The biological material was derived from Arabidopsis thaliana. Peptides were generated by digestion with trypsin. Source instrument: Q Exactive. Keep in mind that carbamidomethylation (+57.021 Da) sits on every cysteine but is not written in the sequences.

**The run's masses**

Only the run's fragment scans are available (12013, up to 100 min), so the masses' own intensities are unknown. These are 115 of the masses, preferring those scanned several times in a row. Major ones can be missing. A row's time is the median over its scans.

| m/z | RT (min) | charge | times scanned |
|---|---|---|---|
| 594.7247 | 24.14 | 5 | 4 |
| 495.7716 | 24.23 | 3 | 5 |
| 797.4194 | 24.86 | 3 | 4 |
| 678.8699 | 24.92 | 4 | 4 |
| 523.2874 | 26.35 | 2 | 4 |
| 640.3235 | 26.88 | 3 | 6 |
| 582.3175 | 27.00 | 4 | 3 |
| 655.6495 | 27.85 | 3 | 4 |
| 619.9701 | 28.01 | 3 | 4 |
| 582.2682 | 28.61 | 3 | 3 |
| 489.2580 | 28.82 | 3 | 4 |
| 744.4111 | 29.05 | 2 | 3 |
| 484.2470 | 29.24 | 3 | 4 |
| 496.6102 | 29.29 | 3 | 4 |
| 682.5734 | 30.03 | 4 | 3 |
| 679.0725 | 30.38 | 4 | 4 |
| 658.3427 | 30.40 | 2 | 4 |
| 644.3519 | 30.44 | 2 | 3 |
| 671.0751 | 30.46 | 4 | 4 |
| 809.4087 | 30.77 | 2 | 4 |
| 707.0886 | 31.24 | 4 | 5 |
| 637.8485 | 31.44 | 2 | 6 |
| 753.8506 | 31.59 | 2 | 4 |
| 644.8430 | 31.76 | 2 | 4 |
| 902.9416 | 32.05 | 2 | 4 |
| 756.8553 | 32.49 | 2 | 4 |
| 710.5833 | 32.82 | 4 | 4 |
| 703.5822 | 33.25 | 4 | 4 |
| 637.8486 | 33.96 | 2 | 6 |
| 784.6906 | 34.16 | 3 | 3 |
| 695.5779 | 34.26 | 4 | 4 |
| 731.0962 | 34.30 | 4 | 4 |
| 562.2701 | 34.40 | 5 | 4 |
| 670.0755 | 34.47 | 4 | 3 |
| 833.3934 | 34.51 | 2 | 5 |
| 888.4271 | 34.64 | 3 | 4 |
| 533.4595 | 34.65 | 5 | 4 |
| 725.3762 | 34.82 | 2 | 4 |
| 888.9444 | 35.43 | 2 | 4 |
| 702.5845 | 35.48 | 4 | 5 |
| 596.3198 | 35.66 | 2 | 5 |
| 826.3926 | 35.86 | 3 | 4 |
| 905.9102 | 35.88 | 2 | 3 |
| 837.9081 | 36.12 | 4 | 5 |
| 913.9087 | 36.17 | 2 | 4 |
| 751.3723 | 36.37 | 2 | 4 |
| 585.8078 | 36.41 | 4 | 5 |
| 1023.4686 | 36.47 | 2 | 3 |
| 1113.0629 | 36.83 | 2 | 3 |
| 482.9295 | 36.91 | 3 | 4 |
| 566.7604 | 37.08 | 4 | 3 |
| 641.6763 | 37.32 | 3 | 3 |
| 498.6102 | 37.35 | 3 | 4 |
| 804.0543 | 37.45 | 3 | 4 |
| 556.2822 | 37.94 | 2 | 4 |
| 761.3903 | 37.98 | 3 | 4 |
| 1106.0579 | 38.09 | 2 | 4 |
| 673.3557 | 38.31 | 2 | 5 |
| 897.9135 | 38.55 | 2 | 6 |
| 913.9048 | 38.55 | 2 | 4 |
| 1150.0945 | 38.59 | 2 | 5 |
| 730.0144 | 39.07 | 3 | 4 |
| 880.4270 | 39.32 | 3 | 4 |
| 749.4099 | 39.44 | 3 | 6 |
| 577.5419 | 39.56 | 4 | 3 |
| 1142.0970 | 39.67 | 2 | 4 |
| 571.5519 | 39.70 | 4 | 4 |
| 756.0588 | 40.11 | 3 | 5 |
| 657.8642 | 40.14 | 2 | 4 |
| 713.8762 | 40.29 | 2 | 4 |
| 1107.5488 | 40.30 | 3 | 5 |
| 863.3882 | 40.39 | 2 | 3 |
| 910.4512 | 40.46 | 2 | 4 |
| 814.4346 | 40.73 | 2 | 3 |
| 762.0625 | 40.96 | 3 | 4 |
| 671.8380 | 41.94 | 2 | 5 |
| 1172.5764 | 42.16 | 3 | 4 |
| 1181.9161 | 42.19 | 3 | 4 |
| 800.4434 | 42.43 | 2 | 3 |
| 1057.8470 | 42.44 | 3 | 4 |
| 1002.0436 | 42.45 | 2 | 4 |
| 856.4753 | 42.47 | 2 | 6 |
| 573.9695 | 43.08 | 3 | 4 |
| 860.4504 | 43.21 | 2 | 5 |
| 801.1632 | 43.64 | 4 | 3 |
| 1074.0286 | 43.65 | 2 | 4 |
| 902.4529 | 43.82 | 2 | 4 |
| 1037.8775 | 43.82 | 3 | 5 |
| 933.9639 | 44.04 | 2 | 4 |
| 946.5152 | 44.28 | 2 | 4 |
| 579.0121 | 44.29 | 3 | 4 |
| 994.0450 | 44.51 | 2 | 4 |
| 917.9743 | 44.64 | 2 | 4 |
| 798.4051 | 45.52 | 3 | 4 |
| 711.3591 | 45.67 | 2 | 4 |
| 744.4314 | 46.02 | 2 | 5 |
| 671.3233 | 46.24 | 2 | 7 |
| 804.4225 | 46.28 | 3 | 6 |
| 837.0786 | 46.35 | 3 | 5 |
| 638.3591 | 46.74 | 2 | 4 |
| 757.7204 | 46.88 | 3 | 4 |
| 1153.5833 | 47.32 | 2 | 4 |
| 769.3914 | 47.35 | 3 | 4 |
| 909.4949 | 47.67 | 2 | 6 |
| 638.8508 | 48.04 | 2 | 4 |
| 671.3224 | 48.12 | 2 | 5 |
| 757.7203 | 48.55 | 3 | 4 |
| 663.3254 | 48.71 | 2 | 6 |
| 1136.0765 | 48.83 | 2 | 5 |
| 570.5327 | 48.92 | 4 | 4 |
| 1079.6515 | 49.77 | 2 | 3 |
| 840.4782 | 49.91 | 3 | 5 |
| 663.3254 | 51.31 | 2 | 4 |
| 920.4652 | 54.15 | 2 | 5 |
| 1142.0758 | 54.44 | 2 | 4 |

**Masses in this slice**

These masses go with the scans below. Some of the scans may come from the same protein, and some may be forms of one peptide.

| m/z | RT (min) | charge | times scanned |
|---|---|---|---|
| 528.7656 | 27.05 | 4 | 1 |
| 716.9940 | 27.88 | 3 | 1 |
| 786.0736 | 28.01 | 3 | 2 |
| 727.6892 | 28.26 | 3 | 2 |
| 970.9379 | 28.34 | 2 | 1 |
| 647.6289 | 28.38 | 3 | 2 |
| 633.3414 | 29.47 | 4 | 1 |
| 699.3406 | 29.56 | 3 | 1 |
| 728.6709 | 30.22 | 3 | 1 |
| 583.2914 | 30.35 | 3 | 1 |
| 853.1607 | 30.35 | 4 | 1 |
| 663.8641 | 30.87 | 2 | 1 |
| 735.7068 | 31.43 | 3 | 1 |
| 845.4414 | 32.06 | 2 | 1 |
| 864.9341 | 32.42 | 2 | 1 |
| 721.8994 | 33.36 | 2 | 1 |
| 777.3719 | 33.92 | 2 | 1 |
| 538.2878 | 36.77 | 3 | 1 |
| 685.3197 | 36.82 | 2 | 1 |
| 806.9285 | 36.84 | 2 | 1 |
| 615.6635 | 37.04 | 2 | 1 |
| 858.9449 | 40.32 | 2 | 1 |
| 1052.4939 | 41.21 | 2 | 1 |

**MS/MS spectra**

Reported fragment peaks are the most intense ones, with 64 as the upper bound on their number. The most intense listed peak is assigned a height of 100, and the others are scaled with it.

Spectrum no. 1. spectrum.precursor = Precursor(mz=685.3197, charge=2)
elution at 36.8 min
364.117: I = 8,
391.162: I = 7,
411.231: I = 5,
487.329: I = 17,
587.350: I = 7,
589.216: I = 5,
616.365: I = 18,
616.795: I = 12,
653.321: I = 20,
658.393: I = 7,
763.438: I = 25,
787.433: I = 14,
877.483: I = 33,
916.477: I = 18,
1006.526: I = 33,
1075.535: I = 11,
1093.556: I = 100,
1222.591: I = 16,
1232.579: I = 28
Top candidate: M(+15.99)ESENFENLLK
Estimated probability: 99%
Fragment ions:
y4	487.329
y5	616.365
y6	763.438
y7	877.483
y8	1006.526
y9	1093.556
y10	1222.591
b3	364.117
y9-18	1075.535
p-64^2+	653.321
ENF internal	391.162

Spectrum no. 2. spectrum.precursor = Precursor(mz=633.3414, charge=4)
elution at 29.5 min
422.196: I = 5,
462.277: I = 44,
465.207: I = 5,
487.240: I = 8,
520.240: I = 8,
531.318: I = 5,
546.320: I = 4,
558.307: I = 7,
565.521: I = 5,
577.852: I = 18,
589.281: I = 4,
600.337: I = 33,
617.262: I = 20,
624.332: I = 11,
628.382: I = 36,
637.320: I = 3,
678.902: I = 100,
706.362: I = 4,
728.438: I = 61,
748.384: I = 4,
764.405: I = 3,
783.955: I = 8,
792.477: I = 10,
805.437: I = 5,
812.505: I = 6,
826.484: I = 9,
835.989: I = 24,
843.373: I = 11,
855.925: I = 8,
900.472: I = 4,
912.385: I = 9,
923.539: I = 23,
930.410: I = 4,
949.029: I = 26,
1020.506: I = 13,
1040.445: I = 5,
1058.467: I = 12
Top candidate: QPAAHEPESQVTTSVRPVQTLVR
Estimated probability: 90%
Fragment ions:
y7	812.505
y10^2+	577.852
y11^2+	628.382
y12^2+	678.902
y13^2+	728.438
y14^2+	792.477
y15^2+	835.989
y17^2+	949.029
y14-17^2+	783.955
b5-18	487.240
b6-17	617.262
b8-17	843.373
b8-17^2+	422.196
b9-17	930.410
b9-18^2+	465.207
b10-17	1058.467

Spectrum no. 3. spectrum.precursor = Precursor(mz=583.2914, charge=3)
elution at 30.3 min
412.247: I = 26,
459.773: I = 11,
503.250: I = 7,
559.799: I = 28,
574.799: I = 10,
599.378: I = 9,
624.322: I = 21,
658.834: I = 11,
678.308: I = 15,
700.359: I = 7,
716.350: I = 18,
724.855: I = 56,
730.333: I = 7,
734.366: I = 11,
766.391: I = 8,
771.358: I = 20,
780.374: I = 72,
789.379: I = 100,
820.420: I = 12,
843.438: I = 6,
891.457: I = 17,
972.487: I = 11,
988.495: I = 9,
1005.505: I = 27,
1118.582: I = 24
Top candidate: GIENSELNAK(+14.02)WSEEK
Estimated probability: 85%
Other possibilities: another sequence or form, 15%
Fragment ions:
y5	678.308
y6	820.420
y7	891.457
y8	1005.505
y8^2+	503.250
y9	1118.582
y9^2+	559.799
y10^2+	624.322
y12^2+	724.855
y13^2+	789.379
y11-18^2+	658.834
y12-17^2+	716.350
y13-18^2+	780.374

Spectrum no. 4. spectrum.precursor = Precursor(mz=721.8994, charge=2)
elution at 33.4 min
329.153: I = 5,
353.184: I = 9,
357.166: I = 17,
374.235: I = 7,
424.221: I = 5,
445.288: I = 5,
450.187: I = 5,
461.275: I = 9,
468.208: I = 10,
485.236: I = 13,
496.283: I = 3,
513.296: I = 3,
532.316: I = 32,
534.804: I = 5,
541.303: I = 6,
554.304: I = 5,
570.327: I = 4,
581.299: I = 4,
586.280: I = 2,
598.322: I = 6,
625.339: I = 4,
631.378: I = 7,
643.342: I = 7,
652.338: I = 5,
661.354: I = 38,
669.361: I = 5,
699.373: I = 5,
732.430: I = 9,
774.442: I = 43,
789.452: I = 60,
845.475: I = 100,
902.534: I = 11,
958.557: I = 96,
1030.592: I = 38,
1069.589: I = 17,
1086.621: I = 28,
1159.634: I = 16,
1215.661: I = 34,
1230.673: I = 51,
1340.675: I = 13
Top candidate: LNEQLAIESQGLK
Estimated probability: 99%
Fragment ions:
y5	532.316
y6	661.354
y7	774.442
y8	845.475
y9	958.557
y10	1086.621
y11	1215.661
b4	485.236
b5	598.322
b6	669.361
y6-18	643.342
y10-17	1069.589
y10-18^2+	534.804
b4-17	468.208
b5-17	581.299
b6-17	652.338
a5	570.327
Apparently also in the isolation window: LVAEAGIGTVASGVAK [z=2] - y5 461.275, b6 541.303, y7 631.378, y8 732.430, y9 789.452, y10 902.534, y12 1030.592, y13 1159.634, y14 1230.673

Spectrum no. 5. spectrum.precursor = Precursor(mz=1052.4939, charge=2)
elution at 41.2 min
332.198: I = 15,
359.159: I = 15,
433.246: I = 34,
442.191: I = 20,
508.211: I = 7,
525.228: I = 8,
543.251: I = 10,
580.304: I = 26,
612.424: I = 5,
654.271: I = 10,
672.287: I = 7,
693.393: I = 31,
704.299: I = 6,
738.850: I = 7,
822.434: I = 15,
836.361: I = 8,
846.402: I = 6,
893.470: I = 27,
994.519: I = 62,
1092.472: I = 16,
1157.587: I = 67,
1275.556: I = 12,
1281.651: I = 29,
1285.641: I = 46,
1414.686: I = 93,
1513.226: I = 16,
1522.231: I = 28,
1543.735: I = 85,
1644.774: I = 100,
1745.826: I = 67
Top candidate: DAATTTEEQYTAELFTANK
Estimated probability: 99%
Fragment ions:
y3	332.198
y4	433.246
y5	580.304
y6	693.393
y7	822.434
y8	893.470
y9	994.519
y10	1157.587
y11	1285.641
y12	1414.686
y13	1543.735
y14	1644.774
y15	1745.826
b4	359.159
b5-18	442.191
b6-18	543.251
b7-18	672.287

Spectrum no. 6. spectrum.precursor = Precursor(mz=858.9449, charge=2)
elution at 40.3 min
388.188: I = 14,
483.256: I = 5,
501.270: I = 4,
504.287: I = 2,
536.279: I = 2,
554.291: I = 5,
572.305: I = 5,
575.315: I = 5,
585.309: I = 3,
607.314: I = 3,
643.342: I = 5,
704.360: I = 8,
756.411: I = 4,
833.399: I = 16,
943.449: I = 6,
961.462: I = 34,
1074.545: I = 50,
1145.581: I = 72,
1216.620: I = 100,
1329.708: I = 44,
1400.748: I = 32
Top candidate: TSQALAALQEEASELR
Estimated probability: 99%
Fragment ions:
y5	575.315
y6	704.360
y7	833.399
y8	961.462
y9	1074.545
y10	1145.581
y11	1216.620
y12	1329.708
y13	1400.748
b4	388.188
b5	501.270
b6	572.305
b7	643.342
y8-18	943.449
b5-18	483.256
b6-18	554.291

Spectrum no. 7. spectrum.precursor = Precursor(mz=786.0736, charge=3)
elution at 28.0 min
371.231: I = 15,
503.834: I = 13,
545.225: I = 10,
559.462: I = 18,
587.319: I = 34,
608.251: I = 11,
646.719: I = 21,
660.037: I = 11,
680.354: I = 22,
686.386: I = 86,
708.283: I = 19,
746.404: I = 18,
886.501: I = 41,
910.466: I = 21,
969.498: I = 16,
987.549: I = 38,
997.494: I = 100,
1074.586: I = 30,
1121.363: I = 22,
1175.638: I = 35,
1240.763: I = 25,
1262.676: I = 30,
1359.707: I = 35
Top candidate: KPQVPSDSASPSTSTTVVSEPVR
Estimated probability: 90%
Fragment ions:
y5	587.319
y6	686.386
y8	886.501
y9	987.549
y10	1074.586
y11	1175.638
y12	1262.676
y13	1359.707
y13^2+	680.354
b9	910.466
b10	997.494
a10	969.498
PSDSAS internal	545.225

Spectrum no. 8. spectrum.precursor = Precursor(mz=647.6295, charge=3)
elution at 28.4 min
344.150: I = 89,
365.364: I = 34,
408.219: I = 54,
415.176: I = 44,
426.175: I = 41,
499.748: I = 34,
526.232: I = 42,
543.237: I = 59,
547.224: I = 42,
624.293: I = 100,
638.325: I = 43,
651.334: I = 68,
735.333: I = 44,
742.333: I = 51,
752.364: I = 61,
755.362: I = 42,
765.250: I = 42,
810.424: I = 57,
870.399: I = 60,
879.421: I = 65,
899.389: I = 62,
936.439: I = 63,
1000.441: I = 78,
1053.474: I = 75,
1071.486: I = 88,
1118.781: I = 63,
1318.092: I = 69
Top candidate: LDDAQQAQATM(+15.99)QSEFNK
Estimated probability: 99%
Fragment ions:
y3	408.219
y5	624.293
y6	752.364
y7	899.389
y8	1000.441
y9	1071.486
b3	344.150
b4	415.176
b5	543.237
b7	742.333
b8	870.399
y6-17	735.333
y8-64	936.439
y9-18	1053.474

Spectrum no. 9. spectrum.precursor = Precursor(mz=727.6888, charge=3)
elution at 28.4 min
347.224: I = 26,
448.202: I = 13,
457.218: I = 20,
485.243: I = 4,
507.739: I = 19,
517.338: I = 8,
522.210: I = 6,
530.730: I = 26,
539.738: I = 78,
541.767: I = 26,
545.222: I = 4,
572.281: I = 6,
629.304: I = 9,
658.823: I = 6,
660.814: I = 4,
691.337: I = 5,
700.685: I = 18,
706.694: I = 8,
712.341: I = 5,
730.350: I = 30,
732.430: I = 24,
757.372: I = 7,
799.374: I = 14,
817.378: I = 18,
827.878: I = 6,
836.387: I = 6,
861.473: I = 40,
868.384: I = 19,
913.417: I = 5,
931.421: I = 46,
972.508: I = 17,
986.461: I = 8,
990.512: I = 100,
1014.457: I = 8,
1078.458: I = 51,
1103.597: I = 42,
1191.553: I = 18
Top candidate: RVDNSGTSNM(+15.99)IEESQAVISK
Estimated probability: 99%
Fragment ions:
y3	347.224
y5	517.338
y7	732.430
y8	861.473
y9	990.512
y10	1103.597
b4	485.243
b5	572.281
b6	629.304
b7	730.350
b8	817.378
b9	931.421
b10	1078.458
b10^2+	539.738
b11	1191.553
b16^2+	868.384
y9-18	972.508
b7-18	712.341
b8-18	799.374
b9-18	913.417
b9-18^2+	457.218
b10-64	1014.457
b10-18^2+	530.730

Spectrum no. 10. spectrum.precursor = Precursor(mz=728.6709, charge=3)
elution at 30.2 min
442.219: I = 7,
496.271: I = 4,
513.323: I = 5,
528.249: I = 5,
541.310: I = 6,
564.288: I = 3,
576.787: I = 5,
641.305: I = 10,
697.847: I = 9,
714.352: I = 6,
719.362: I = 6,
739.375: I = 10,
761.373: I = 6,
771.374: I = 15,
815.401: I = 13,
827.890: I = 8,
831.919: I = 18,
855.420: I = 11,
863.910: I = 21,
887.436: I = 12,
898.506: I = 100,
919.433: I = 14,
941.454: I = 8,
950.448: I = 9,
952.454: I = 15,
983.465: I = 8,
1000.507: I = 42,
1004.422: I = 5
Top candidate: AEEQGQM(+15.99)IESLHTSVAM(+15.99)YK
Estimated probability: 99%
Fragment ions:
y4	528.249
y6	714.352
y7	815.401
y8	952.454
y10^2+	576.787
y11^2+	641.305
y12^2+	697.847
y13^2+	771.374
y15^2+	863.910
y13-64^2+	739.375
y16-17^2+	919.433
y17-18^2+	983.465

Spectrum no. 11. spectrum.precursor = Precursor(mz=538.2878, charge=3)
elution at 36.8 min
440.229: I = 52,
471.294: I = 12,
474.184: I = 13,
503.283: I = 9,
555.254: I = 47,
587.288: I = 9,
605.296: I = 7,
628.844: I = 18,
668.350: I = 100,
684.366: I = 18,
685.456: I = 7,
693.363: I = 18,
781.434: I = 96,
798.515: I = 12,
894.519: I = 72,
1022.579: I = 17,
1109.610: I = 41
Top candidate: NIEFSQLIIDHQR
Estimated probability: 99%
Fragment ions:
y5	668.350
y6	781.434
y7	894.519
y8	1022.579
y9	1109.610
y10^2+	628.844
y11^2+	693.363
y8-17^2+	503.283
y11-18^2+	684.366

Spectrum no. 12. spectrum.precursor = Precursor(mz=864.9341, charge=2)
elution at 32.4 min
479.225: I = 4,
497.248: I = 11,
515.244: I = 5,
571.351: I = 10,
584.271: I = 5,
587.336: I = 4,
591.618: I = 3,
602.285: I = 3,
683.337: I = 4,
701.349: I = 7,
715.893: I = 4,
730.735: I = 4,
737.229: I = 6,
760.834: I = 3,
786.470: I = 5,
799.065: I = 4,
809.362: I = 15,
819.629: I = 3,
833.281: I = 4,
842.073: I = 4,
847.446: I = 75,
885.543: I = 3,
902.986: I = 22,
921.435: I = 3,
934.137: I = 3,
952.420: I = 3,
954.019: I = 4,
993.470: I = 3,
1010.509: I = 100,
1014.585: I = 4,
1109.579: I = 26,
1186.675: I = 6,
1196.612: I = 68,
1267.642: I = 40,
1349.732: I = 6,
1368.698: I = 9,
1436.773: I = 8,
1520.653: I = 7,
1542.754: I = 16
Top candidate: SVSSTASVYPYVANGAR
Estimated probability: 99%
Fragment ions:
y8	847.446
y9	1010.509
y10	1109.579
y11	1196.612
y12	1267.642
y13	1368.698
y15	1542.754
y9-17^2+	497.248
b6-18	515.244
b7-18	602.285
b8-18	701.349

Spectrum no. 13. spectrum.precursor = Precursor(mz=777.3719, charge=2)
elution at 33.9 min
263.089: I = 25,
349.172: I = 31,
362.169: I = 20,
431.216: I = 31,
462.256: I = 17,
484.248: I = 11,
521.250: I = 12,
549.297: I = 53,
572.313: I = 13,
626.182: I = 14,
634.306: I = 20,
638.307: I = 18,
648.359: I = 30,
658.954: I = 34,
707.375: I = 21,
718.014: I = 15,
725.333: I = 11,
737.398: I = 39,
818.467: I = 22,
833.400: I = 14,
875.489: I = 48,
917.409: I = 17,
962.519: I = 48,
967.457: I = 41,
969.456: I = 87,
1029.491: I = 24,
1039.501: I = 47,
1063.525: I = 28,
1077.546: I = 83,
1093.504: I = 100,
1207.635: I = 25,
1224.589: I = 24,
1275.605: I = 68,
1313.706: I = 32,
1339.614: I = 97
Top candidate: TLDM(+15.99)DSGGIVSLSDK
Estimated probability: 99%
Fragment ions:
y3	349.172
y4	462.256
y5	549.297
y6	648.359
y8	818.467
y9	875.489
y10	962.519
y11	1077.546
y12	1224.589
y13	1339.614
y13-64	1275.605

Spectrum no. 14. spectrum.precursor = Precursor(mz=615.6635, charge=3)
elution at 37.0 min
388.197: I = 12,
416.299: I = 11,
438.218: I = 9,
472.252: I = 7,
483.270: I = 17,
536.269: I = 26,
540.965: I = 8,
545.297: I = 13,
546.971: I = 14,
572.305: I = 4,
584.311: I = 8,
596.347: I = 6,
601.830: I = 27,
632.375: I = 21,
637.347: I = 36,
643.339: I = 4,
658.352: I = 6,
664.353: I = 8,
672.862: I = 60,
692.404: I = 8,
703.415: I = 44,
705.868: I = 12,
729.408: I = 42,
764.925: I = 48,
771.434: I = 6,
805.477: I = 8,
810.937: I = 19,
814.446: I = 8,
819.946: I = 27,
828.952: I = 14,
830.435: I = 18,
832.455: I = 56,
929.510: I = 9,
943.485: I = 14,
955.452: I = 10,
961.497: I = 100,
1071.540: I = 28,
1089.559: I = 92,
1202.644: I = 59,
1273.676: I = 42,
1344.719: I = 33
Relative to scan 6, the neutral mass is about 128.09 Da heavier. The peaks in common include that scan's b6 and b7. Moved by the same mass: scan 6's y5 to 703.415 (y6 here), y6 to 832.455 (y7 here), y7 to 961.497 (y8 here), y8 to 1089.559 (y9 here), y9 to 1202.644 (y10 here).
Top candidate: TSQALAALQEEASELRK
Estimated probability: 99%
Fragment ions:
y3	416.299
y5	632.375
y6	703.415
y7	832.455
y8	961.497
y9	1089.559
y10	1202.644
y10^2+	601.830
y11	1273.676
y11^2+	637.347
y12	1344.719
y12^2+	672.862
y13^2+	729.408
y14^2+	764.925
y15^2+	828.952
b6	572.305
b7	643.339
y7-18	814.446
y8-18	943.485
y8-18^2+	472.252
y9-18	1071.540
y12-17^2+	664.353
y15-18^2+	819.946

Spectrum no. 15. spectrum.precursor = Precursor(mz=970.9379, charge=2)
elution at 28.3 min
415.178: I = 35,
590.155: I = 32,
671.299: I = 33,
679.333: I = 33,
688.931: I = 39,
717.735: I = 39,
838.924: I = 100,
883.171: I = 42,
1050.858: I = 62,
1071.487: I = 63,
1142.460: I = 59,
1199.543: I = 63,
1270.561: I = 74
Top candidate: LDDAQQAQATM(+15.99)QSEFNK
Estimated probability: 90%
Fragment ions:
y9	1071.487
y10	1199.543
y11	1270.561
b4	415.178
b6	671.299

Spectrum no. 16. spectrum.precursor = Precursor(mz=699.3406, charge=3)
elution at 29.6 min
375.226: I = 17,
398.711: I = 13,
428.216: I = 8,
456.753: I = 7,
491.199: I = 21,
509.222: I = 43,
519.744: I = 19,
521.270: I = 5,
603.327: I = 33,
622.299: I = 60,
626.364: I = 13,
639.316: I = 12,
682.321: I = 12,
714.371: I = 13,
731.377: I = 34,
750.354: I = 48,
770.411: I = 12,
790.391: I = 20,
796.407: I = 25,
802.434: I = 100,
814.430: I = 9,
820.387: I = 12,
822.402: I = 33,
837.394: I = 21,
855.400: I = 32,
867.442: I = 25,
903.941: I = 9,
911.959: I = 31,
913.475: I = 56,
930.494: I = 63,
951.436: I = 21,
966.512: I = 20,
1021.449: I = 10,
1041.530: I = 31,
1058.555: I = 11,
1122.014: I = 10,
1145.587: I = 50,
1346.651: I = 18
Top candidate: EHAGNIQSNSQQAQDLLDK
Estimated probability: 99%
Fragment ions:
y3	375.226
y7	802.434
y8	930.494
y9	1058.555
y10	1145.587
y12	1346.651
b6	622.299
b7	750.354
b8	837.394
b9	951.436
y6-17	714.371
y8-17	913.475
y9-17	1041.530
y9-17^2+	521.270
b5-18	491.199
b10-17	1021.449
AQDL internal	428.216

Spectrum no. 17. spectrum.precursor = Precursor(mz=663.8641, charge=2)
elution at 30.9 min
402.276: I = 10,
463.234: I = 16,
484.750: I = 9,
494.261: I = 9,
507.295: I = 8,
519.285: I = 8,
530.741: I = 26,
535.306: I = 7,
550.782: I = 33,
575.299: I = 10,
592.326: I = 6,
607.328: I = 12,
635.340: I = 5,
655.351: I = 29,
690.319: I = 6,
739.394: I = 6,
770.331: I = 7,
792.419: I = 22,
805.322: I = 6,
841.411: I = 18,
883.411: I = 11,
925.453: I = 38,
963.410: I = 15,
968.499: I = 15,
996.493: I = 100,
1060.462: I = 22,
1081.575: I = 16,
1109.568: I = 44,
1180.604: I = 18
Top candidate: unidentified

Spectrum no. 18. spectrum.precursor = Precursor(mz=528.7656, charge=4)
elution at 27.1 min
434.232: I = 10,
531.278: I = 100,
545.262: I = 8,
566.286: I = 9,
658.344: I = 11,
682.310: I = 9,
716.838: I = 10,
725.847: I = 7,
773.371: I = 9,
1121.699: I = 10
Top candidate: TKGEEIDKETYSSIPETGK
Estimated probability: 90%
Fragment ions:
y4	434.232
y5	531.278
b5	545.262
b6	658.344
b7	773.371
b10^2+	566.286
b13-18^2+	725.847

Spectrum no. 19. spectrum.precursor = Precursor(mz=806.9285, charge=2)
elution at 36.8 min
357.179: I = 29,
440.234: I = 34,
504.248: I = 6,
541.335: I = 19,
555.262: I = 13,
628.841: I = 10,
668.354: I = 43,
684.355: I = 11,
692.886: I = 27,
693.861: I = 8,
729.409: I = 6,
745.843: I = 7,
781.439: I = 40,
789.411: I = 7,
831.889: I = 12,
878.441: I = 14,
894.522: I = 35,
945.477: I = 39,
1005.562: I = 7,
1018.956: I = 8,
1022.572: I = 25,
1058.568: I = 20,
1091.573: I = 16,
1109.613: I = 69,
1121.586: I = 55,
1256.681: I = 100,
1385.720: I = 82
The same neutral mass as scan 11, at another charge and at about the same time. The peaks in common include scan 11's y5, y6, y7, y8, y9 and y10^2+.
Top candidate: NIEFSQLIIDHQR
Estimated probability: 99%
Fragment ions:
y3	440.234
y4	555.262
y5	668.354
y6	781.439
y7	894.522
y8	1022.572
y9	1109.613
y10	1256.681
y10^2+	628.841
y11	1385.720
b3	357.179
b4	504.248
b9	1058.568
y8-17	1005.562
y11-18^2+	684.355

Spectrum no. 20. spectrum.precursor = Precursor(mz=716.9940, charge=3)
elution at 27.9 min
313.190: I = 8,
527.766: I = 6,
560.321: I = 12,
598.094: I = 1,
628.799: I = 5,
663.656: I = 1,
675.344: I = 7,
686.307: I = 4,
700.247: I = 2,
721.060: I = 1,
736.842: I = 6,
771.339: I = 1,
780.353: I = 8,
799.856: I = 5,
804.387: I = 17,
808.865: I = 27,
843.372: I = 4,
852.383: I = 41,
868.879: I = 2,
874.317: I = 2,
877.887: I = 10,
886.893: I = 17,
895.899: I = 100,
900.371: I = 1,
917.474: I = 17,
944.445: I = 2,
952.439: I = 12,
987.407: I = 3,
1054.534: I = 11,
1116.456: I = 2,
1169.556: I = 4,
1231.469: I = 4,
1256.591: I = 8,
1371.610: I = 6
Top candidate: SGTISSGSTDSDHLEDSGLQR
Estimated probability: 99%
Fragment ions:
y5	560.321
y6	675.344
y7	804.387
y8	917.474
y9	1054.534
y9^2+	527.766
y10	1169.556
y11	1256.591
y11^2+	628.799
y12	1371.610
y12^2+	686.307
y13^2+	736.842
y14^2+	780.353
y15^2+	808.865
y16^2+	852.383
y17^2+	895.899
y18^2+	952.439
y14-18^2+	771.339
y15-18^2+	799.856
y16-18^2+	843.372
y17-18^2+	886.893

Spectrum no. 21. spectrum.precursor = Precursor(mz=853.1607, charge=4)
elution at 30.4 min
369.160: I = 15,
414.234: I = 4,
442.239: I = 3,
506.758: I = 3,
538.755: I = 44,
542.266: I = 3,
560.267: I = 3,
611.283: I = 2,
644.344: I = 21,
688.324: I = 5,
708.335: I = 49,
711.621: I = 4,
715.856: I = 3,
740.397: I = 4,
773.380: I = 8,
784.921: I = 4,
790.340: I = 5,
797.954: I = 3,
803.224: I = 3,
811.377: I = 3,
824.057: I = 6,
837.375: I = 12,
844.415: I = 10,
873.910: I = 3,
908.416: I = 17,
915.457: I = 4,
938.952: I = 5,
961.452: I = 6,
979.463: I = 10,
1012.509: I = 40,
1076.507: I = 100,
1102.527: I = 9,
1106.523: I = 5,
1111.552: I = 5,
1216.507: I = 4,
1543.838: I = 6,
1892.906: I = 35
Top candidate: SIASNSQVSTKPTDM(+15.99)VTEPSSGIPAAEPSTM(+15.99)TR
Estimated probability: 90%
Fragment ions:
y5	611.283
y6	708.335
y7	837.375
y8	908.416
y9	979.463
y10	1076.507
y10^2+	538.755
b6	560.267
b7	688.324
b18	1892.906
y8-64	844.415
y9-64	915.457
y9-18	961.452
y10-64	1012.509
y10-64^2+	506.758
b6-18	542.266
b15-18^2+	773.380
b17-17^2+	873.910
STKP internal	414.234

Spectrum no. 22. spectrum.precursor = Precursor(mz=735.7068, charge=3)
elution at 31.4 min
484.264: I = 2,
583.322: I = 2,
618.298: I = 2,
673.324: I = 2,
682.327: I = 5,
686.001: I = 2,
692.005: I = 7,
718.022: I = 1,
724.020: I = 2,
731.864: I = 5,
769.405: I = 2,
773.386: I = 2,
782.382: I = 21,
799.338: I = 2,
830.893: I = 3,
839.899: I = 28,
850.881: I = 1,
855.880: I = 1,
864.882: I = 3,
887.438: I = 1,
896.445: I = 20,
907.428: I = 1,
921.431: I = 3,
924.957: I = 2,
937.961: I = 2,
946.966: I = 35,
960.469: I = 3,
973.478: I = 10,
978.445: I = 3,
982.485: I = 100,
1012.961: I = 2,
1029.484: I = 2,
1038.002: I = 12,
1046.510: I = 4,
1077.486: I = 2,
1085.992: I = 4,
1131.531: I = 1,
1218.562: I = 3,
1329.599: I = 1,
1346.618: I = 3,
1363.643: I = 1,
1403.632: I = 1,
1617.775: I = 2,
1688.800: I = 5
Top candidate: LQATLDTVQSTEEVREETR
Estimated probability: 99%
Fragment ions:
y10^2+	618.298
y11	1363.643
y11^2+	682.327
y12^2+	731.864
y13^2+	782.382
y14^2+	839.899
y15^2+	896.445
y16^2+	946.966
y17^2+	982.485
y18^2+	1046.510
y5-17	673.324
y9-17	1131.531
y10-17	1218.562
y11-17	1346.618
y13-18^2+	773.386
y14-18^2+	830.893
y15-18^2+	887.438
y16-18^2+	937.961
y17-18^2+	973.478
y18-17^2+	1038.002

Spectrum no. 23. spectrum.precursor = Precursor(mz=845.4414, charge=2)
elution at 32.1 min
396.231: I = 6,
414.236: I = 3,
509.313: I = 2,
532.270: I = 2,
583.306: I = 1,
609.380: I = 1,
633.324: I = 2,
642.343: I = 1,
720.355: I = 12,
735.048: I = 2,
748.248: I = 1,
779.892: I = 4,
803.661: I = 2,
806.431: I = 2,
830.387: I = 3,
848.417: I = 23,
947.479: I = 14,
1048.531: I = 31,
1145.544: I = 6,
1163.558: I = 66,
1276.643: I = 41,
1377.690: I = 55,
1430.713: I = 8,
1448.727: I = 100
Top candidate: LQATLDTVQSTEEVR
Estimated probability: 99%
Fragment ions:
y4	532.270
y5	633.324
y6	720.355
y7	848.417
y8	947.479
y9	1048.531
y10	1163.558
y11	1276.643
y12	1377.690
y13	1448.727
b4	414.236
b6	642.343
y10-18	1145.544
y13-18	1430.713
y14-18^2+	779.892
b5-18	509.313

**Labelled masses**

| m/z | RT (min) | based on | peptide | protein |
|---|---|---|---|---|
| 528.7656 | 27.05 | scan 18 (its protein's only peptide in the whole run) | TKGEEIDKETYSSIPETGK | PDS5E (rests on one peptide) |
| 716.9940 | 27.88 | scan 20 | SGTISSGSTDSDHLEDSGLQR | NUA |
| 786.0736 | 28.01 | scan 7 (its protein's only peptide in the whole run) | KPQVPSDSASPSTSTTVVSEPVR | AGO2 (rests on one peptide) |
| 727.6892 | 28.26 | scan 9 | RVDNSGTSNM(+15.99)IEESQAVISK | NUA |
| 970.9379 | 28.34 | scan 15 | LDDAQQAQATM(+15.99)QSEFNK | NUA |
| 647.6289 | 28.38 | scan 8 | LDDAQQAQATM(+15.99)QSEFNK | NUA |
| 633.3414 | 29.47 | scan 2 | QPAAHEPESQVTTSVRPVQTLVR | NUA |
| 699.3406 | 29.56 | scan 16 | EHAGNIQSNSQQAQDLLDK | NIH |
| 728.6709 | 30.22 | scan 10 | AEEQGQM(+15.99)IESLHTSVAM(+15.99)YK | NUA |
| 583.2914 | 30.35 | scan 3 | GIENSELNAK(+14.02)WSEEK | NUA |
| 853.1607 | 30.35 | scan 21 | SIASNSQVSTKPTDM(+15.99)VTEPSSGIPAAEPSTM(+15.99)TR | NUA |
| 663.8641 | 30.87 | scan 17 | not assigned | - |
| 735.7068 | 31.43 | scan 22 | LQATLDTVQSTEEVREETR | NUA |
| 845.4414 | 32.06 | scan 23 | LQATLDTVQSTEEVR | NUA |
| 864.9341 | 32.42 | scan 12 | SVSSTASVYPYVANGAR | H15 domain-containing protein (A0A5S9XER3) |
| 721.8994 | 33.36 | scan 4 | LNEQLAIESQGLK | ABC1K3 |
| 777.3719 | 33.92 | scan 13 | TLDM(+15.99)DSGGIVSLSDK | NUA |
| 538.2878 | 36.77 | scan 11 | NIEFSQLIIDHQR | NUA |
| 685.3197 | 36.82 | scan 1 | M(+15.99)ESENFENLLK | NUA |
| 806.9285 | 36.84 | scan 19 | NIEFSQLIIDHQR | NUA |
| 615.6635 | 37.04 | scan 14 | TSQALAALQEEASELRK | NUA |
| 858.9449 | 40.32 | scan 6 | TSQALAALQEEASELR | NUA |
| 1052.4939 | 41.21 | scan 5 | DAATTTEEQYTAELFTANK | NUA |

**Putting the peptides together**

- Scans 1, 2, 3, 5, 6, 8, 9, 10, 11, 13, 14, 15, 19, 20, 21, 22 and 23: 15 peptides of Nuclear-pore anchor (NUA, A4GSN8). These scans cover residues 266-284, 373-392, 625-643, 751-763, 817-835, 927-941, 1105-1121, 1127-1141, 1183-1203, 1307-1317, 1415-1431, 1624-1656 and 1733-1755 of its 2093 residues.